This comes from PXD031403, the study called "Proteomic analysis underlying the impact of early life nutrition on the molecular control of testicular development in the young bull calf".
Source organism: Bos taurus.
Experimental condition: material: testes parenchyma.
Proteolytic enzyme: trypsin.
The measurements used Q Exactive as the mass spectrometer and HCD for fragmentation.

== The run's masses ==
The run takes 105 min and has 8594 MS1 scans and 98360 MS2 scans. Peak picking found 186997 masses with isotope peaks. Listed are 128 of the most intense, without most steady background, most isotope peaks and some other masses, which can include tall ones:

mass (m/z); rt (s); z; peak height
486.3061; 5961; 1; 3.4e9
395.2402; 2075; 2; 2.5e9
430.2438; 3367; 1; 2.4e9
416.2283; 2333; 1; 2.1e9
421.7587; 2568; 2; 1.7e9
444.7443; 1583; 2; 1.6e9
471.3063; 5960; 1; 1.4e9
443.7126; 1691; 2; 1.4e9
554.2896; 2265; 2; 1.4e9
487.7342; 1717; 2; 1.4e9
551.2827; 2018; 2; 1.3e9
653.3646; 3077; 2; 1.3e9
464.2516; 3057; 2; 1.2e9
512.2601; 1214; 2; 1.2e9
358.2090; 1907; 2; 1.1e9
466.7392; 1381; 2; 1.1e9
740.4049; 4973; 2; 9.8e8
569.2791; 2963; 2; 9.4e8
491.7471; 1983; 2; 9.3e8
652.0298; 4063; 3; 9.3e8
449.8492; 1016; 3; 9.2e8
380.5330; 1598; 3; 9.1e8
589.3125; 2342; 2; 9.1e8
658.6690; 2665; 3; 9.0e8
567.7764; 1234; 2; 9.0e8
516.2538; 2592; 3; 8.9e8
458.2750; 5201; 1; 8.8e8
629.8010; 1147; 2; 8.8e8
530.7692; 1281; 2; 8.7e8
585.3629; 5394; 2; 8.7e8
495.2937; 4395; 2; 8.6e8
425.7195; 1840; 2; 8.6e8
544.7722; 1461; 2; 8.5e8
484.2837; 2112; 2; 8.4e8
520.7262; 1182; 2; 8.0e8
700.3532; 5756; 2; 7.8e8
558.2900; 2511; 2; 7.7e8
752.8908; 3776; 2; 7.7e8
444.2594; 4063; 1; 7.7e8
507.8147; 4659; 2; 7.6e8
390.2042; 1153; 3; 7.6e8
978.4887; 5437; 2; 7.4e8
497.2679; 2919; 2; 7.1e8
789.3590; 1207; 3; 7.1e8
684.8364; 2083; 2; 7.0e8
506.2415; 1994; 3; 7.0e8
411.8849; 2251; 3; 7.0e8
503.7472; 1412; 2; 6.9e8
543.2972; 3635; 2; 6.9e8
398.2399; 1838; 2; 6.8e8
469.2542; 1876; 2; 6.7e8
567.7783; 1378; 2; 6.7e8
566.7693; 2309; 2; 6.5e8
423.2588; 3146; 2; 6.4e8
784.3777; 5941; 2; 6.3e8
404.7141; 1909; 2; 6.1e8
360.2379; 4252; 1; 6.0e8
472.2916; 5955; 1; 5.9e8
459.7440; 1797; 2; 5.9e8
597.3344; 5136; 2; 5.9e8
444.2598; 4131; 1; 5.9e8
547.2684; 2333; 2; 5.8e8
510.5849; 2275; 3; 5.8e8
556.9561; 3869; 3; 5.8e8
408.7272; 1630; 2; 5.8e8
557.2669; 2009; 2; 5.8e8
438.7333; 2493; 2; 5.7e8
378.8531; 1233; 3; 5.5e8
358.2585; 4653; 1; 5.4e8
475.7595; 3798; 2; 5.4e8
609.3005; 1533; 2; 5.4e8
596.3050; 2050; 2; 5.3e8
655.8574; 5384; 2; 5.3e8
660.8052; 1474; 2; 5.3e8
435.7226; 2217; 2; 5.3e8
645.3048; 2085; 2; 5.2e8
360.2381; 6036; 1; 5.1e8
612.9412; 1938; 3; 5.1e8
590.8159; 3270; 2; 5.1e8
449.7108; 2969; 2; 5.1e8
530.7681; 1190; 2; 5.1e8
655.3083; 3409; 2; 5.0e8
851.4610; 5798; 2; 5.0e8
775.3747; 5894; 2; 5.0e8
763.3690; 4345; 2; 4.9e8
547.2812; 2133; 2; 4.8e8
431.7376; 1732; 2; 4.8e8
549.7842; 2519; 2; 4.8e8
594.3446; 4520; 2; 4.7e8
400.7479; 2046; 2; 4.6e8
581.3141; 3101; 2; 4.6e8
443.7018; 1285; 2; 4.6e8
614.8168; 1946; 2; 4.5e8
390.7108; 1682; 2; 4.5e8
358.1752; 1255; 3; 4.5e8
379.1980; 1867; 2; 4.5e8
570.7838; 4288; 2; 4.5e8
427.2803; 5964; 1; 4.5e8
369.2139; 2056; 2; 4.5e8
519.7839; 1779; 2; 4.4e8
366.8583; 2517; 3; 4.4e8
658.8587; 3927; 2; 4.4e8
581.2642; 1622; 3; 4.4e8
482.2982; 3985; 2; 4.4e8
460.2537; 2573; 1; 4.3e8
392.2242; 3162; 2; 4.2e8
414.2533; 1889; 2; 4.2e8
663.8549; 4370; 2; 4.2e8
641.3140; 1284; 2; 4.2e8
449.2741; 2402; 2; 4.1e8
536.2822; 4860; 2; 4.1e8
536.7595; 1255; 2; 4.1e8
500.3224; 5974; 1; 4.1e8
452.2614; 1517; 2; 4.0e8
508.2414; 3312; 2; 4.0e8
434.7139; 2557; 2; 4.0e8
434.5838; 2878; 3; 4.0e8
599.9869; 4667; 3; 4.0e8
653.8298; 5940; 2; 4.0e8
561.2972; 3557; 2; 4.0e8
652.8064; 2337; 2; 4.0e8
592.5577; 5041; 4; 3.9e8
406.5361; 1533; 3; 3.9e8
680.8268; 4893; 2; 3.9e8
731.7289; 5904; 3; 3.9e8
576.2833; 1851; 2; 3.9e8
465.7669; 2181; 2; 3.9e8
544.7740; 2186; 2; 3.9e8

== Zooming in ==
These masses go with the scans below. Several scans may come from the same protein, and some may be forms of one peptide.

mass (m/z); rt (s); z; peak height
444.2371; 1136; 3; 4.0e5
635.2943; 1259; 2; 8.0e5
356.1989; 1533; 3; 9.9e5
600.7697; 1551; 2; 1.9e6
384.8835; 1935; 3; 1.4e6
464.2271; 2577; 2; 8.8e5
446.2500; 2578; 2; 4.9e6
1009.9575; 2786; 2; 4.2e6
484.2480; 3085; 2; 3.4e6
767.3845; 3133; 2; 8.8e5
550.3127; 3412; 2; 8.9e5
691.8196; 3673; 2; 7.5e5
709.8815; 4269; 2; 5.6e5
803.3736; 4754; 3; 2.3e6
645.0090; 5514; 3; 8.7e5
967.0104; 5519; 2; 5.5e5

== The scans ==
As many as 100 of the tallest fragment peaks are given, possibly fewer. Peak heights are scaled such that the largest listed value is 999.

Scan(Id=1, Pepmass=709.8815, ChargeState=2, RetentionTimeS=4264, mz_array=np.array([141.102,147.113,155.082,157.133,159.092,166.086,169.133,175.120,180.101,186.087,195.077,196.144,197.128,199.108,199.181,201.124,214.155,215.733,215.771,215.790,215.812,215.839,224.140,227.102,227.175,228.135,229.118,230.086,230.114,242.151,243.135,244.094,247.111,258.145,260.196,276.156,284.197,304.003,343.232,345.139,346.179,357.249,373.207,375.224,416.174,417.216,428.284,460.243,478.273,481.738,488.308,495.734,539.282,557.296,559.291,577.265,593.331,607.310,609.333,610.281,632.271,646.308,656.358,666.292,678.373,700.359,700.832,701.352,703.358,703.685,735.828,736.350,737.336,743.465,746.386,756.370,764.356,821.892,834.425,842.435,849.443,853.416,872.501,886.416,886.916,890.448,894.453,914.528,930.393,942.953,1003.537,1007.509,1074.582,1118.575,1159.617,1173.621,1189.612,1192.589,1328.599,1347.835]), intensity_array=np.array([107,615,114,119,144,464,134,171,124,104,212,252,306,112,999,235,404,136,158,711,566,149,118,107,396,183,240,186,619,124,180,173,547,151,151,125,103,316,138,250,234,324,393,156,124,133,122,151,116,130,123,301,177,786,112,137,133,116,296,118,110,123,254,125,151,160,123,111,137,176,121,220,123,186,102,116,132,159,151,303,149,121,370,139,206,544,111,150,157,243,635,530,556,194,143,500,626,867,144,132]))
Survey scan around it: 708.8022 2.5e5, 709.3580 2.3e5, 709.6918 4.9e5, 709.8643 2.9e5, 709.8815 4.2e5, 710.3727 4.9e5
Assigned peaks: y1 = 147.11, y2 = 260.20, y4 = 478.27, y5 = 607.31, y6 = 736.35, y7 = 849.44, y9 = 1007.51, y11 = 1192.59, b2 = 227.18, b3 = 284.20, a2 = 199.18
Top hit: LIGQGTIEESMLK
P(correct): 99%
Close rivals: none
Protein: SWI/SNF-related matrix-associated actin-dependent regulator of chromatin subfamily A containing DEAD/H box 1 (SMARCAD1, E1B7X9)
Likely co-fragmented peptide: TQDAMEAALLVEK, charge 2, m/z 709.86; its peaks: b2 = 230.11, y2 = 276.16, b3 = 345.14, y3 = 375.22, b4 = 416.17, y4 = 488.31, y7 = 743.47, y10 = 1074.58, y11 = 1189.61

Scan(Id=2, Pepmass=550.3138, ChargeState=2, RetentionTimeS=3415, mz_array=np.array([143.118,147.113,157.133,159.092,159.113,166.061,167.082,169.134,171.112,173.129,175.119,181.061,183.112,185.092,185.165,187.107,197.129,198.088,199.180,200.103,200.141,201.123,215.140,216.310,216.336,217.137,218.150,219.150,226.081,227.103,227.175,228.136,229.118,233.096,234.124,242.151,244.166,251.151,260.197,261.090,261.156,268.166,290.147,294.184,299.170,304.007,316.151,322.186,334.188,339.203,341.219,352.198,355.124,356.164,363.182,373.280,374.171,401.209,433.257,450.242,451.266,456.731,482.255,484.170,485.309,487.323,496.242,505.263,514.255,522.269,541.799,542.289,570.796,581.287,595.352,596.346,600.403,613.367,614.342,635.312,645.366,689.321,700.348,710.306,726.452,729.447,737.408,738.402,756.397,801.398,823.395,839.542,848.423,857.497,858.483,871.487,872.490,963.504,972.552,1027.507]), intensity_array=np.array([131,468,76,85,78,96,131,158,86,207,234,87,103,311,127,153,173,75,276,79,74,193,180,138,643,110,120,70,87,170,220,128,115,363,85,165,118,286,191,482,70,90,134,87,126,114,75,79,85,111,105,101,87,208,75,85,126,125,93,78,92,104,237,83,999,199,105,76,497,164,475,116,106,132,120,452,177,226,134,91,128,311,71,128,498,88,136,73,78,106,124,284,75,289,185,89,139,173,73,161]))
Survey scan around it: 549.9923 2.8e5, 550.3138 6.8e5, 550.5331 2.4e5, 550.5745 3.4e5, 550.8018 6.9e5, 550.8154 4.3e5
Assigned peaks: y1 = 147.11, y2 = 218.15, y5 = 485.31, y6 = 613.37, y7 = 726.45, y8 = 839.54, b2 = 261.09, b3 = 374.17, y2-H2O = 200.14, y2-NH3 = 201.12, y6-NH3 = 596.35, b3-H2O = 356.16, a2 = 233.10, prec-NH3++ = 541.80, int(GIA) = 242.15, int(PGI) = 268.17, int(IQP) = 339.20
Top hit: EMIIQPGIAK
P(correct): 99%
Close rivals: none
Protein: TBC1 domain family member 13 (TBC1D13, A0AAA9SJI3)

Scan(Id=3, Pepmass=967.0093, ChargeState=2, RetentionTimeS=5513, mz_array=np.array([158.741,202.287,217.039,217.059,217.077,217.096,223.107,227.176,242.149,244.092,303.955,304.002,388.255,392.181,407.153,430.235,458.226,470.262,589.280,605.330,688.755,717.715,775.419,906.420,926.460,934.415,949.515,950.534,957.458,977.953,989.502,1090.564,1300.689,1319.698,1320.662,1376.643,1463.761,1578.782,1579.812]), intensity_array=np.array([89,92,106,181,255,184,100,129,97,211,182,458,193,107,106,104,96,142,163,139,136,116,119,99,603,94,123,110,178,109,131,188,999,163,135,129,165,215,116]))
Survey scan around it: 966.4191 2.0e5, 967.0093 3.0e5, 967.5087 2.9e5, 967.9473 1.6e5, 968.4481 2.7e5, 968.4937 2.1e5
Assigned peaks: y3 = 388.26, y6 = 775.42, y8 = 989.50, y9 = 1090.56, y11 = 1300.69, y12 = 1463.76, y13 = 1578.78, b2 = 227.18, b4 = 470.26
Top hit: LLQDYPITDVC[Carbamidomethyl]QVLQK
P(correct): 99%
Close rivals: none
Protein: TBC1 domain family member 13 (TBC1D13, A0AAA9SJI3)

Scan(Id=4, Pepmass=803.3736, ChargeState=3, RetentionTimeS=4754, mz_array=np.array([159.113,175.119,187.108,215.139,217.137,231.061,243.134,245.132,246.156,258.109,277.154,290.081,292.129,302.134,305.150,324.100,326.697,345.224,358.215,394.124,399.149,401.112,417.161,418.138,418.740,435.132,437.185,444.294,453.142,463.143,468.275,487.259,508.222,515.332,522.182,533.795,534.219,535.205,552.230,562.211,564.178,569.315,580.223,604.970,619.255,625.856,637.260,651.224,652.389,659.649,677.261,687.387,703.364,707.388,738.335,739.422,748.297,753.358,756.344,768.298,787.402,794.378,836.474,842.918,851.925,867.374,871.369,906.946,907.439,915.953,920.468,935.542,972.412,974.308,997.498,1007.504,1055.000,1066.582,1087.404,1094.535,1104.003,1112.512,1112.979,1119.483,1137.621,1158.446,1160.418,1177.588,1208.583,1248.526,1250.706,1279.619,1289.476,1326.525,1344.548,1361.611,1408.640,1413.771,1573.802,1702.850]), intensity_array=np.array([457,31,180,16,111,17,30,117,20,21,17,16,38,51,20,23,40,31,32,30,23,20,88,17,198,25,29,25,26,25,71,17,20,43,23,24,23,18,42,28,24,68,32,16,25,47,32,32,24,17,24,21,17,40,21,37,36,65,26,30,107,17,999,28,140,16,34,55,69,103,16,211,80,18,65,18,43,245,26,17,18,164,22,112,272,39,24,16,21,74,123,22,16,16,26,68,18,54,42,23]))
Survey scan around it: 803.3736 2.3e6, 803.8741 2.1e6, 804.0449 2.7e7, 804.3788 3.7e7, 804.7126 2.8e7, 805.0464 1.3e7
Assigned peaks: y1 = 175.12, y2 = 246.16, y3 = 345.22, y4 = 444.29, y5 = 515.33, y6 = 652.39, y6++ = 326.70, y7 = 739.42, y8 = 836.47, y8++ = 418.74, y9 = 935.54, y9++ = 468.28, b2 = 187.11, b3 = 302.13, b4 = 399.15, b5 = 562.21, b11 = 1326.53, a2 = 159.11, a5 = 534.22, int(QE) = 258.11, int(YL) = 277.15, int(EC[Carbamidomethyl]) = 290.08, int(YQ) = 292.13, int(C[Carbamidomethyl]Y) = 324.10, int(QEC[Carbamidomethyl]) = 418.14, int(EC[Carbamidomethyl]Y-H2O) = 435.13, int(C[Carbamidomethyl]YL) = 437.19, int(EC[Carbamidomethyl]Y) = 453.14, int(C[Carbamidomethyl]YLA) = 508.22
Top hit: SVDN[Ammonia-loss]YQEC[Carbamidomethyl]YLAM[Oxidation]VPSHAVVAR
P(correct): 65%
Close rivals: SVDNYQ[Ammonia-loss]EC[Carbamidomethyl]YLAM[Oxidation]VPSHAVVAR 5%
Protein: a variant or close relative of Serotransferrin (TF, Q29443), if the peptide is right

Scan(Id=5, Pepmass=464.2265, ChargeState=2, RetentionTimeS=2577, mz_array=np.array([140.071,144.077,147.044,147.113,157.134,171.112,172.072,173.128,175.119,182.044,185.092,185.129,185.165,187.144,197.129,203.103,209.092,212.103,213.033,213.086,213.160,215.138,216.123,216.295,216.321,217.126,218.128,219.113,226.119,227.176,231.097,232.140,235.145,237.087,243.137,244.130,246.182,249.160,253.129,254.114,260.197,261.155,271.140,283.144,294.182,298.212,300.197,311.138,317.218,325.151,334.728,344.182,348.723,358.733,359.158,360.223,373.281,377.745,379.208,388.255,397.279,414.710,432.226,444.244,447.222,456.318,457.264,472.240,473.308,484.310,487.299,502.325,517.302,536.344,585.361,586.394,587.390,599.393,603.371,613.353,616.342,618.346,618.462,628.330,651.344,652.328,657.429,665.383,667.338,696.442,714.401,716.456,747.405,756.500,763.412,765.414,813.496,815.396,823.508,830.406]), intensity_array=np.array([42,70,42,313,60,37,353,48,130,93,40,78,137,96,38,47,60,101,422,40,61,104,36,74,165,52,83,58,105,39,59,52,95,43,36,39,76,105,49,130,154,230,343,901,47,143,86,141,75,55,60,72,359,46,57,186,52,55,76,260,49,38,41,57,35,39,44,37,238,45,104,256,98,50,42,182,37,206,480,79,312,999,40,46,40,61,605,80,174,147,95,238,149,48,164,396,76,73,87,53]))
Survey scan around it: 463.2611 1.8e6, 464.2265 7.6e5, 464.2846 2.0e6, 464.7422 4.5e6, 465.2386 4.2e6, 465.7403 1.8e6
Assigned peaks: y1 = 147.11, y2 = 260.20, y4 = 536.34, y5 = 665.38, prec-CH4SO++ = 432.23
Top hit: DM[Oxidation]ELYLK
P(correct): 90%
Close rivals: none
Protein: TBC1 domain family member 13 (TBC1D13, A0AAA9SJI3)

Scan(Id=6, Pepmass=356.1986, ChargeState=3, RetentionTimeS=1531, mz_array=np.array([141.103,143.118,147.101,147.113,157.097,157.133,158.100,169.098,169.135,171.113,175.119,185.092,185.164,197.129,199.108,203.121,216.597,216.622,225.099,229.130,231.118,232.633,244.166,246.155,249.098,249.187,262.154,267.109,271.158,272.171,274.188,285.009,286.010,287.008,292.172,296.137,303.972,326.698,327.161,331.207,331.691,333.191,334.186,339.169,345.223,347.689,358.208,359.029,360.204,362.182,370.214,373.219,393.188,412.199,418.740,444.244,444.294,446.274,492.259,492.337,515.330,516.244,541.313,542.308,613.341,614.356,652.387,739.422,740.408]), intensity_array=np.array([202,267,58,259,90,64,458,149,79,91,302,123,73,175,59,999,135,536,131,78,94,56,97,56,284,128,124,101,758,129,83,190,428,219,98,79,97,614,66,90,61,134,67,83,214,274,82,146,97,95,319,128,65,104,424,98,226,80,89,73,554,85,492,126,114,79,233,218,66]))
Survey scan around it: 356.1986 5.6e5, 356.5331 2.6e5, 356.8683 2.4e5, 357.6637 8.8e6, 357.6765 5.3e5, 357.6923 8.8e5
Assigned peaks: y1 = 175.12, y2 = 246.16, y3 = 345.22, y4 = 444.29, y5 = 515.33, y6 = 652.39, y6++ = 326.70, y7 = 739.42, y7++ = 370.21, y8++ = 418.74, b2 = 231.12, y2-NH3 = 229.13, a2 = 203.12, int(SHA) = 296.14, int(PSHA) = 393.19, int(PSHAV) = 492.26
Top hit: MVPSHAVVAR
P(correct): 99%
Close rivals: none
Protein: Serotransferrin (TF, Q29443)

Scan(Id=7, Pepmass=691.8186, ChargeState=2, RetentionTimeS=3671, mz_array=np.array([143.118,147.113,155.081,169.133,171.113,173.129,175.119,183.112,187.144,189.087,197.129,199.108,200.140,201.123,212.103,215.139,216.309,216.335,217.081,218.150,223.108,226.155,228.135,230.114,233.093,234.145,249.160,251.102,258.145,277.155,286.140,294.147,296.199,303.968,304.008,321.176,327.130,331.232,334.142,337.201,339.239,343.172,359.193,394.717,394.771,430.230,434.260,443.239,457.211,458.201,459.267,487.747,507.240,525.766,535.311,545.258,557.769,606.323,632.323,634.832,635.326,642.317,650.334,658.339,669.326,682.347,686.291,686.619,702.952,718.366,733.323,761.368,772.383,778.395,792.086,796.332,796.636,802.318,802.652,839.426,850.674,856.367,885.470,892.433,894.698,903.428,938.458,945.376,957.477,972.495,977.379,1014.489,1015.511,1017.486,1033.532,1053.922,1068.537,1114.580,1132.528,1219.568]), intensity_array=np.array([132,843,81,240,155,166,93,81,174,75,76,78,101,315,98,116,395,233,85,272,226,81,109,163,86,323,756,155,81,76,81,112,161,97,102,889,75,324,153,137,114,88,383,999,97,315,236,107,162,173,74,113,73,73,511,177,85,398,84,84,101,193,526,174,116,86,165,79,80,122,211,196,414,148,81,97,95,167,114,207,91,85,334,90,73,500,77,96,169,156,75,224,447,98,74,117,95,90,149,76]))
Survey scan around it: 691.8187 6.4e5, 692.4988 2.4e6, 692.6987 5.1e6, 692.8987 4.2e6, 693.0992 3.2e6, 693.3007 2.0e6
Assigned peaks: y1 = 147.11, y2 = 294.15, y3 = 457.21, y5 = 733.32, y7 = 903.43, y9 = 1132.53, y10 = 1219.57, b2 = 251.10, y5-CH4SO = 669.33, y7-CH4SO = 839.43, y8-H2O++ = 507.24, y9-CH4SO = 1068.54, y9-H2O++ = 557.77, b2-H2O = 233.09, b3-H2O = 334.14, a2 = 223.11
Top hit: YSTQGLFEYM[Oxidation]K
P(correct): 99%
Close rivals: none
Protein: Tubulin-specific chaperone D (TBCD, Q28205)

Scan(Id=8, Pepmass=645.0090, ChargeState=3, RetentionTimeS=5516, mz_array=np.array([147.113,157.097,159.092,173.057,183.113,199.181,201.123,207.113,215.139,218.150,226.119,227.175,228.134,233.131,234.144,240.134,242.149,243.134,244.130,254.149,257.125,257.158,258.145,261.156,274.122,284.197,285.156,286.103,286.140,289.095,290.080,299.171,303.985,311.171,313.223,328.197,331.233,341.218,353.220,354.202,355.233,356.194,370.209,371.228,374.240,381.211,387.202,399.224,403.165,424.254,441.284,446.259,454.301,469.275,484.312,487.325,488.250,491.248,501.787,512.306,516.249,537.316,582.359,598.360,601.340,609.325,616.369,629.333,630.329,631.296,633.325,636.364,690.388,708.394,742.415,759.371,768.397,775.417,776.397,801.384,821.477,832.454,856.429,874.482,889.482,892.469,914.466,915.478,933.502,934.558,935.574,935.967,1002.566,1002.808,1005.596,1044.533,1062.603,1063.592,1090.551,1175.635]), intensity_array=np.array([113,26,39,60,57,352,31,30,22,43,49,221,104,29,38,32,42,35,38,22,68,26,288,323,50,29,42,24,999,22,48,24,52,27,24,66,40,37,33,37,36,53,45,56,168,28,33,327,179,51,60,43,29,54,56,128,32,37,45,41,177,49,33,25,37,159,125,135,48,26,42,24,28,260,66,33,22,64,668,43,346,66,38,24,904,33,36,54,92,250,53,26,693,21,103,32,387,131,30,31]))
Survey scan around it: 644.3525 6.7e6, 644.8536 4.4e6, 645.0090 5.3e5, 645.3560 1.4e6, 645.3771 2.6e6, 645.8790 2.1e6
The same neutral mass as scan 3, in a different charge state and at about the same time. Recurring here: scan 3's b2, y6 and y9.
Assigned peaks: y1 = 147.11, y4 = 487.33, y6 = 775.42, y7 = 874.48, y9 = 1090.55, b2 = 227.18, b3 = 355.23, b5 = 633.33, y2-NH3 = 258.15, y3-NH3 = 371.23, y5-NH3 = 598.36, a2 = 199.18
Top hit: LLQDYPITDVC[Carbamidomethyl]QVLQK
P(correct): 90%
Close rivals: none
Protein: TBC1 domain family member 13 (TBC1D13, A0AAA9SJI3)
Likely co-fragmented peptide: GAVGALLVYDIAK, charge 2, m/z 645.38; its peaks: y2 = 218.15, b3 = 228.13, b4 = 285.16, y3 = 331.23, b5 = 356.19, y4 = 446.26, b6 = 469.28, b7 = 582.36, y5 = 609.33, y6 = 708.39, y7 = 821.48, y8 = 934.56, y9 = 1005.60

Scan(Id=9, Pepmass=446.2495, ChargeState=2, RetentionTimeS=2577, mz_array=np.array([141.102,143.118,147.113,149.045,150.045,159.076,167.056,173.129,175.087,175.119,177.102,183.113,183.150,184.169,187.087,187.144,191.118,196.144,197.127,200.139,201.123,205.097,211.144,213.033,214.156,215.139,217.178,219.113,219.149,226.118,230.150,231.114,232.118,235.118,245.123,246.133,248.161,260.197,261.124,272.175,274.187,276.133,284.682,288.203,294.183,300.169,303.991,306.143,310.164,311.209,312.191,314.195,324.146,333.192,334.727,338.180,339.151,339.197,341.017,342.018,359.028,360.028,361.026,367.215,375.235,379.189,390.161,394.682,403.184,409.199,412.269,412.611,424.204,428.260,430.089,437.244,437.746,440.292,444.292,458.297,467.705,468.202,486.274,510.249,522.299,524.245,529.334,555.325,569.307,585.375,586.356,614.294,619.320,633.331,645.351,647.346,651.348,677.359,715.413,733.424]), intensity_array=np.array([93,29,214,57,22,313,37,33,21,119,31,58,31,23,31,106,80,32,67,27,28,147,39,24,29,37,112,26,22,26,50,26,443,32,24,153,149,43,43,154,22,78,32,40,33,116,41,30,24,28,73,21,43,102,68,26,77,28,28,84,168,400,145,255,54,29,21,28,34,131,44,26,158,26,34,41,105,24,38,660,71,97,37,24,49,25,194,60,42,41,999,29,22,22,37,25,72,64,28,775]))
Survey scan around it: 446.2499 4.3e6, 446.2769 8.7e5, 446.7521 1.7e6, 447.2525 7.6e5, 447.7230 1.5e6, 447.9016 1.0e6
Assigned peaks: y1 = 147.11, y2 = 248.16, y4 = 458.30, y5 = 529.33, y6 = 586.36, y7 = 733.42, y7++ = 367.22, b2 = 159.08, b3 = 306.14, y2-H2O = 230.15, y7-H2O = 715.41, prec-H2O++ = 437.24, int(FG-CO) = 177.10, int(PL-CO) = 183.15, int(LT-CO) = 187.14, int(AF-CO) = 191.12, int(LT-H2O) = 197.13, int(FG) = 205.10, int(PL) = 211.14, int(LT) = 215.14, int(AF) = 219.11, int(GAP) = 226.12, int(AFG) = 276.13, int(PLT-H2O) = 294.18, int(PLT) = 312.19
Top hit: SAFGAPLTK
P(correct): 99%
Close rivals: none
Protein: Short-chain specific acyl-CoA dehydrogenase, mitochondrial (ACADS, Q3ZBF6)

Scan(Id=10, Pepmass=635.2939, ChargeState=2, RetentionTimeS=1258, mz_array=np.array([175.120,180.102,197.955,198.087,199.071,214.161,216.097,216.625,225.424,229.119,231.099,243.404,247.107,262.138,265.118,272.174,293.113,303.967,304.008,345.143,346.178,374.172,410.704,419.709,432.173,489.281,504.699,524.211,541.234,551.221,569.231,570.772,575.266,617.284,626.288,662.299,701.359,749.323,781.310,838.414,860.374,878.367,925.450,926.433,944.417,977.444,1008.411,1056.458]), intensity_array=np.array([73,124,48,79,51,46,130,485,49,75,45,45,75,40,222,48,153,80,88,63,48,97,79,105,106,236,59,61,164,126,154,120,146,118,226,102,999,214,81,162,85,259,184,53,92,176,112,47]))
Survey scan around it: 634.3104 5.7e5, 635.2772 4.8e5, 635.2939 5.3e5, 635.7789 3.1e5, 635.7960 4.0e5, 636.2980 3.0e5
Assigned peaks: y1 = 175.12, y5 = 489.28, y7 = 701.36, y8 = 838.41, y8++ = 419.71, y9 = 925.45, y11++ = 570.77, b3 = 345.14, b4 = 432.17, b5 = 569.23, b7 = 781.31, y8-H2O++ = 410.70, b2-H2O = 199.07, b5-H2O = 551.22, a5 = 541.23, prec-H2O++ = 626.29, int(SQ-H2O) = 198.09, int(SQ) = 216.10
Top hit: [Acetyl]-SSQSHPDGLSGR
P(correct): 99%
Close rivals: none
Protein: Histone deacetylase (HDAC4, F1MYR0)

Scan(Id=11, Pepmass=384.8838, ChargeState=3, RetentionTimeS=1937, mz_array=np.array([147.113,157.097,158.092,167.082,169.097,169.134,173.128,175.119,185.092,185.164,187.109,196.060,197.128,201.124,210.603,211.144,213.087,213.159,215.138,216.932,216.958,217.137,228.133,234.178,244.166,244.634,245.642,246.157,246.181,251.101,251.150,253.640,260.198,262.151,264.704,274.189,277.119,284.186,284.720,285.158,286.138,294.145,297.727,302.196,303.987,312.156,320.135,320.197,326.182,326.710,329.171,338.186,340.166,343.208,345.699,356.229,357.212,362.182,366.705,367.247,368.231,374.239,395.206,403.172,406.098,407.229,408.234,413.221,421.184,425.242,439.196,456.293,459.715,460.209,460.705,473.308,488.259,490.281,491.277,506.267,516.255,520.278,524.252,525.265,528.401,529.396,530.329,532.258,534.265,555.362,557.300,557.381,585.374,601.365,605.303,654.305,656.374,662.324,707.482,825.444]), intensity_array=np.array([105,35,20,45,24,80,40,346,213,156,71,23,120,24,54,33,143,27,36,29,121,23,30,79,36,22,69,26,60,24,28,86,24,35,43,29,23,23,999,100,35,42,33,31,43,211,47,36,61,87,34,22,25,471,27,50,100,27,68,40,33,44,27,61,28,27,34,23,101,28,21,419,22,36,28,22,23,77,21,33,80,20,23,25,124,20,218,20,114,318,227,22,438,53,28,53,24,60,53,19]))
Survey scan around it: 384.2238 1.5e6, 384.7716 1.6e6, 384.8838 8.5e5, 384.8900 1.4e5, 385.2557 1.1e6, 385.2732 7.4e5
Assigned peaks: y1 = 147.11, y2 = 246.18, y3 = 374.24, y4 = 473.31, y5 = 530.33, y6 = 601.37, b4 = 439.20, b6++ = 312.16, y3-H2O = 356.23, y3-NH3 = 357.21, b3-H2O = 320.14, b4-H2O = 421.18, b5-H2O = 534.27, b6-H2O = 605.30, b7-H2O = 662.32
Top hit: EAHTLAGVQVK
P(correct): 90%
Close rivals: none
Protein: Histone deacetylase (HDAC4, F1MYR0)
Likely co-fragmented peptide: DPVLPAR, charge 2, m/z 384.22; its peaks: y1 = 175.12, b2 = 213.09, y2 = 246.16, y3 = 343.21, b4 = 425.24, y4 = 456.29, y5 = 555.36

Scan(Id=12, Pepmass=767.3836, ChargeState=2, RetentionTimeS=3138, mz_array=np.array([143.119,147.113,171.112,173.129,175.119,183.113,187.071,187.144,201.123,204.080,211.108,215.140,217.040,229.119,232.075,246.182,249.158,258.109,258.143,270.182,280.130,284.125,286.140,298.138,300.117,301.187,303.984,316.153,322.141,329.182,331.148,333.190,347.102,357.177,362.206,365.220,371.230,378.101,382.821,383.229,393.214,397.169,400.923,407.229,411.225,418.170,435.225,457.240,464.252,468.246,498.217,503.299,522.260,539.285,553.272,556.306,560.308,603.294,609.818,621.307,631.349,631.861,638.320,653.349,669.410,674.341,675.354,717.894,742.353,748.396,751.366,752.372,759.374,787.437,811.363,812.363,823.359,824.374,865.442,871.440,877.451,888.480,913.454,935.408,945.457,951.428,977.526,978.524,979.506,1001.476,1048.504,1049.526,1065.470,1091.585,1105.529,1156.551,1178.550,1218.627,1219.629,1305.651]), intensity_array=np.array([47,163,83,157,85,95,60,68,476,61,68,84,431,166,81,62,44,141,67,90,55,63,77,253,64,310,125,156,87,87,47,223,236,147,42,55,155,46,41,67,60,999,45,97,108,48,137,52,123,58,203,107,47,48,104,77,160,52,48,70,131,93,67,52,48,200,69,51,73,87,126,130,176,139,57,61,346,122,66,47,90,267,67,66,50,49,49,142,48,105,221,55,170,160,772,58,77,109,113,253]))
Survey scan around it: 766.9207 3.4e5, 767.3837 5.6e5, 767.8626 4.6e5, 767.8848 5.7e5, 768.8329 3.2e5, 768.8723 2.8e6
Assigned peaks: y1 = 147.11, y2 = 246.18, y5 = 560.31, y6 = 674.34, y7 = 787.44, y8 = 888.48, y9 = 1048.50, y10 = 1105.53, y10++ = 553.27, y11 = 1218.63, y11++ = 609.82, y12 = 1305.65, b2 = 229.12, b3 = 316.15, y8-NH3 = 871.44, b2-H2O = 211.11, b3-H2O = 298.14, b4-H2O = 411.23, b5-H2O = 468.25, a2 = 201.12, int(SLG) = 258.14, int(TLN) = 329.18, int(QEV) = 357.18, y11 isotope = 1219.63
Top hit: EVSLGC[Carbamidomethyl]TLNGQEVK
P(correct): 99%
Close rivals: none
Protein: Beta-2-syntrophin (SNTB2, F6QN89)

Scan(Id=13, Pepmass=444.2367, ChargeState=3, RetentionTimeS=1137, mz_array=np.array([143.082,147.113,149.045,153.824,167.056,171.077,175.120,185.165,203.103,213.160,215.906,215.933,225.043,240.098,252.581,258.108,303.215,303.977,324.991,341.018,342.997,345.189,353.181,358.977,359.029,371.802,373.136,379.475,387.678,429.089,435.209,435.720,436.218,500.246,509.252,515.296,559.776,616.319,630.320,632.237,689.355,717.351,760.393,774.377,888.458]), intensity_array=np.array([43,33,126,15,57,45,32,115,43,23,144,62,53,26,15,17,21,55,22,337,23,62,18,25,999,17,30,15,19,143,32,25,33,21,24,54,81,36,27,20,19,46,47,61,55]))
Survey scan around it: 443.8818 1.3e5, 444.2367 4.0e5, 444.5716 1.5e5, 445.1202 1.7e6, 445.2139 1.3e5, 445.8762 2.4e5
Assigned peaks: y1 = 147.11, y2 = 303.22, y5 = 689.36, y6 = 760.39, y7 = 888.46, y8++ = 509.25, y9++ = 559.78, y10++ = 616.32, b2 = 213.16, y7-NH3++ = 436.22, y8-H2O++ = 500.25, a2 = 185.17
Top hit: VLTEQAEQERK
P(correct): 99%
Close rivals: none
Protein: UPF0415 protein C7orf25 homolog (Q1LZE8)

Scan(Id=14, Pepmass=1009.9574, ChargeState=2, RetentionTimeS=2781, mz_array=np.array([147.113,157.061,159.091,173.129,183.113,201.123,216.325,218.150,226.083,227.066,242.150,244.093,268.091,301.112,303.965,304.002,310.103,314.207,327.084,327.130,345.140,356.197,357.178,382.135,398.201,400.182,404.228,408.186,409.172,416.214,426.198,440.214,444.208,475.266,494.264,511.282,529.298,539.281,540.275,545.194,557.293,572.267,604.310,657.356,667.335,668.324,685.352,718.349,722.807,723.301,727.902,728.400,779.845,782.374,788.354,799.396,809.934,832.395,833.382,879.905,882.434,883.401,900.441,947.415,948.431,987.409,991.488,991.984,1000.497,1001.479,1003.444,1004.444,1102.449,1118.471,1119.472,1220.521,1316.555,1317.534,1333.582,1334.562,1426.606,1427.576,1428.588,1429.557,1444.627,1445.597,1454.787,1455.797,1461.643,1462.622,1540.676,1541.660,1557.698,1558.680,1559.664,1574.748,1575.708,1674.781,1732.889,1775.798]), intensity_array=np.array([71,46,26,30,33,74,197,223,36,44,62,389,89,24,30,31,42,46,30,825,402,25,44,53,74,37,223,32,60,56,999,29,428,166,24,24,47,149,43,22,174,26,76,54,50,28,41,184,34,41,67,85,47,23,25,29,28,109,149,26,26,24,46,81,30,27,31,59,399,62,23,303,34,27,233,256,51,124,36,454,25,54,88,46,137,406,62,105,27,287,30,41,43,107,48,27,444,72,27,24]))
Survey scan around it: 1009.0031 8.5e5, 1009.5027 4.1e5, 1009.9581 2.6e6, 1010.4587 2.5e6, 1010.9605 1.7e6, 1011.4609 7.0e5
Assigned peaks: y1 = 147.11, y2 = 218.15, y3 = 404.23, y4 = 475.27, y5 = 604.31, y6 = 718.35, y7 = 833.38, y8 = 947.42, y9 = 1004.44, y10 = 1119.47, y11 = 1220.52, y12 = 1334.56, y13 = 1462.62, y14 = 1575.71, y14++ = 788.35, y15 = 1674.78, b2 = 244.09, b3 = 345.14, b4 = 444.21, b5 = 557.29, b6 = 685.35, b7 = 799.40, b8 = 900.44, y2-NH3 = 201.12, y9-NH3 = 987.41, y10-NH3 = 1102.45, y12-H2O = 1316.56, y12-NH3 = 1317.53, y13-NH3 = 1445.60, y13-H2O++ = 722.81, y13-NH3++ = 723.30, y14-H2O = 1557.70, y14-NH3 = 1558.68, y14-NH3++ = 779.85, y16-NH3++ = 879.91, b2-H2O = 226.08, b2-NH3 = 227.07, b3-H2O = 327.13, b4-H2O = 426.20, b5-H2O = 539.28, b6-H2O = 667.34, b6-NH3 = 668.32, b7-NH3 = 782.37, b8-H2O = 882.43, a4 = 416.21, a5 = 529.30, a6 = 657.36, int(IQ) = 242.15, int(TVI) = 314.21, imm. W = 159.09
Top hit: DQTVIQNTDGNN[Deamidated]NEAWAK
P(correct): 75%
Close rivals: DQTVIQNTDGN[Deamidated]NNEAWAK 25%
Protein: Serotransferrin (TF, Q29443)

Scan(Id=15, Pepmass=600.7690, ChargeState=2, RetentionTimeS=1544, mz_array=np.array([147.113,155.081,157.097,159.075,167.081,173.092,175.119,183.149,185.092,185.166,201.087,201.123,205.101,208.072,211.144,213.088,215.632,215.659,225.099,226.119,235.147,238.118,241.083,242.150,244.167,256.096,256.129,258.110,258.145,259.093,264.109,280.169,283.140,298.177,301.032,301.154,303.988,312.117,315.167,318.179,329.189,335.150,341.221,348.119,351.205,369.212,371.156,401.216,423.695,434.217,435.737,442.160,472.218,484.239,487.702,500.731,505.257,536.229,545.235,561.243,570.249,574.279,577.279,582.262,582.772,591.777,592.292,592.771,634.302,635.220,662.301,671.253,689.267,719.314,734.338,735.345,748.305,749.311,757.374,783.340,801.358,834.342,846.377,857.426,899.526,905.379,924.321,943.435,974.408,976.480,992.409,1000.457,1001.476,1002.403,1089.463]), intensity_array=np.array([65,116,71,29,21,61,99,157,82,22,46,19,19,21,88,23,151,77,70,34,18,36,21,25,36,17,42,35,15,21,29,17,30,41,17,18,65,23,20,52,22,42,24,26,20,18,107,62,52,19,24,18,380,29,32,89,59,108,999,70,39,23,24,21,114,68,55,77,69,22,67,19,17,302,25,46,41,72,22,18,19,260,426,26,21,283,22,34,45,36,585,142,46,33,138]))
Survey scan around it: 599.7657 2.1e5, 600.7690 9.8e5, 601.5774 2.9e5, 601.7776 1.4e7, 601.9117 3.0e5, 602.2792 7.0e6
Assigned peaks: y1 = 175.12, y2 = 335.15, y3 = 434.22, y4 = 505.26, y5 = 634.30, y7 = 846.38, y7++ = 423.70, y8 = 943.44, y8++ = 472.22, y9 = 1000.46, y9++ = 500.73, b2 = 201.09, b3 = 258.11, a2 = 173.09
Top hit: AEGPPDEAVC[Carbamidomethyl]R
P(correct): 99%
Close rivals: none
Protein: Tubulin-specific chaperone D (TBCD, Q28205)

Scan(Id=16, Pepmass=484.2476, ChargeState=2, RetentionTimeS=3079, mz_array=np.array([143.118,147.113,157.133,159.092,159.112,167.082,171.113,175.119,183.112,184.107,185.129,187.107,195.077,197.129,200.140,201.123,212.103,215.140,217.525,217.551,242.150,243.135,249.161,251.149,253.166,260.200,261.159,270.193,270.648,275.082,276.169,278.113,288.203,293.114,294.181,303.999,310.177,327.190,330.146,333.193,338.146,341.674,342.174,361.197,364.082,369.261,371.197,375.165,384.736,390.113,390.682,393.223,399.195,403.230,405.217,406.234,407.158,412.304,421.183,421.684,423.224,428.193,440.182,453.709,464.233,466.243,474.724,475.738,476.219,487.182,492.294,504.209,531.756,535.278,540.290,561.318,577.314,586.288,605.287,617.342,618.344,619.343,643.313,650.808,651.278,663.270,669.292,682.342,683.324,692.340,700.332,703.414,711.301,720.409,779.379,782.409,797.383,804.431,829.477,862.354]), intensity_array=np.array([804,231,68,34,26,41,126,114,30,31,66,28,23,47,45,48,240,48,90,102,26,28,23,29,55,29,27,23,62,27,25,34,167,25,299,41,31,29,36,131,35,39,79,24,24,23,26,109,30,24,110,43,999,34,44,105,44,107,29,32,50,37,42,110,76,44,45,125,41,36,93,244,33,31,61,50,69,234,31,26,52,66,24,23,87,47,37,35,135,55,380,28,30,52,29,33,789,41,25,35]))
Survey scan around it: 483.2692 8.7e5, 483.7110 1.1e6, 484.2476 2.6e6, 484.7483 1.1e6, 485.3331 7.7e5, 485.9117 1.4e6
Assigned peaks: y1 = 147.11, y2 = 294.18, y3 = 423.22, y4 = 586.29, y5 = 700.33, y6 = 797.38, y6++ = 399.20, b2 = 171.11, y2-H2O = 276.17, y3-H2O = 405.22, y6-H2O = 779.38, y6-NH3++ = 390.68, a2 = 143.12, prec-NH3++ = 475.74, int(PN-CO) = 184.11, int(PN) = 212.10, int(NY) = 278.11, int(YE) = 293.11, int(PNY) = 375.17, int(NYE) = 407.16, int(YEF) = 440.18, int(PNYE) = 504.21, int(PNYEF) = 651.28
Top hit: GIPNYEFK
P(correct): 99%
Close rivals: none
Protein: Ubiquitin recognition factor in ER-associated degradation protein 1 (UFD1, A0A3Q1N3E8)

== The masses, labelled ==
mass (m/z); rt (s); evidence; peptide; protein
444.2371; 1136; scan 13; VLTEQAEQERK; UPF0415 protein C7orf25 homolog (Q1LZE8)
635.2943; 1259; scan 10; [Acetyl]-SSQSHPDGLSGR; HDAC4
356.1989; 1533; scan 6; MVPSHAVVAR; TF
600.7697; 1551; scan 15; AEGPPDEAVC[Carbamidomethyl]R; TBCD
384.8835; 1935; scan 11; EAHTLAGVQVK; HDAC4
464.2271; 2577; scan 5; DM[Oxidation]ELYLK; TBC1D13
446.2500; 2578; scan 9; SAFGAPLTK; ACADS
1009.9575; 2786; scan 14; DQTVIQNTDGNN[Deamidated]NEAWAK (site uncertain); TF
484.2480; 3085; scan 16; GIPNYEFK; UFD1
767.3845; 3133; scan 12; EVSLGC[Carbamidomethyl]TLNGQEVK; SNTB2
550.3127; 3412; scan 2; EMIIQPGIAK; TBC1D13
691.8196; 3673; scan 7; YSTQGLFEYM[Oxidation]K; TBCD
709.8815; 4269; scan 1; LIGQGTIEESMLK; SMARCAD1
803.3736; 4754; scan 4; SVDN[Ammonia-loss]YQEC[Carbamidomethyl]YLAM[Oxidation]VPSHAVVAR (uncertain); a variant or close relative of TF, if the peptide is right
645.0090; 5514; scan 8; LLQDYPITDVC[Carbamidomethyl]QVLQK; TBC1D13
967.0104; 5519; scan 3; LLQDYPITDVC[Carbamidomethyl]QVLQK; TBC1D13

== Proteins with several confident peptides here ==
- Scans 2, 3, 5 and 8: 3 peptides of TBC1 domain family member 13 (TBC1D13, A0AAA9SJI3). These scans cover residues 154-163, 376-382 and 454-469 of its 477 residues.
- Scans 6 and 14: 2 peptides of Serotransferrin (TF, Q29443). These scans cover residues 268-277 and 561-578 of its 704 residues. Scan 4 may belong here too.
- Scans 7 and 15: 2 peptides of Tubulin-specific chaperone D (TBCD, Q28205). These scans cover residues 840-850 and 1008-1018 of its 1199 residues.
- Scans 10 and 11: 2 peptides of Histone deacetylase (HDAC4, F1MYR0). These scans cover residues 2-13 and 554-564 of its 1089 residues.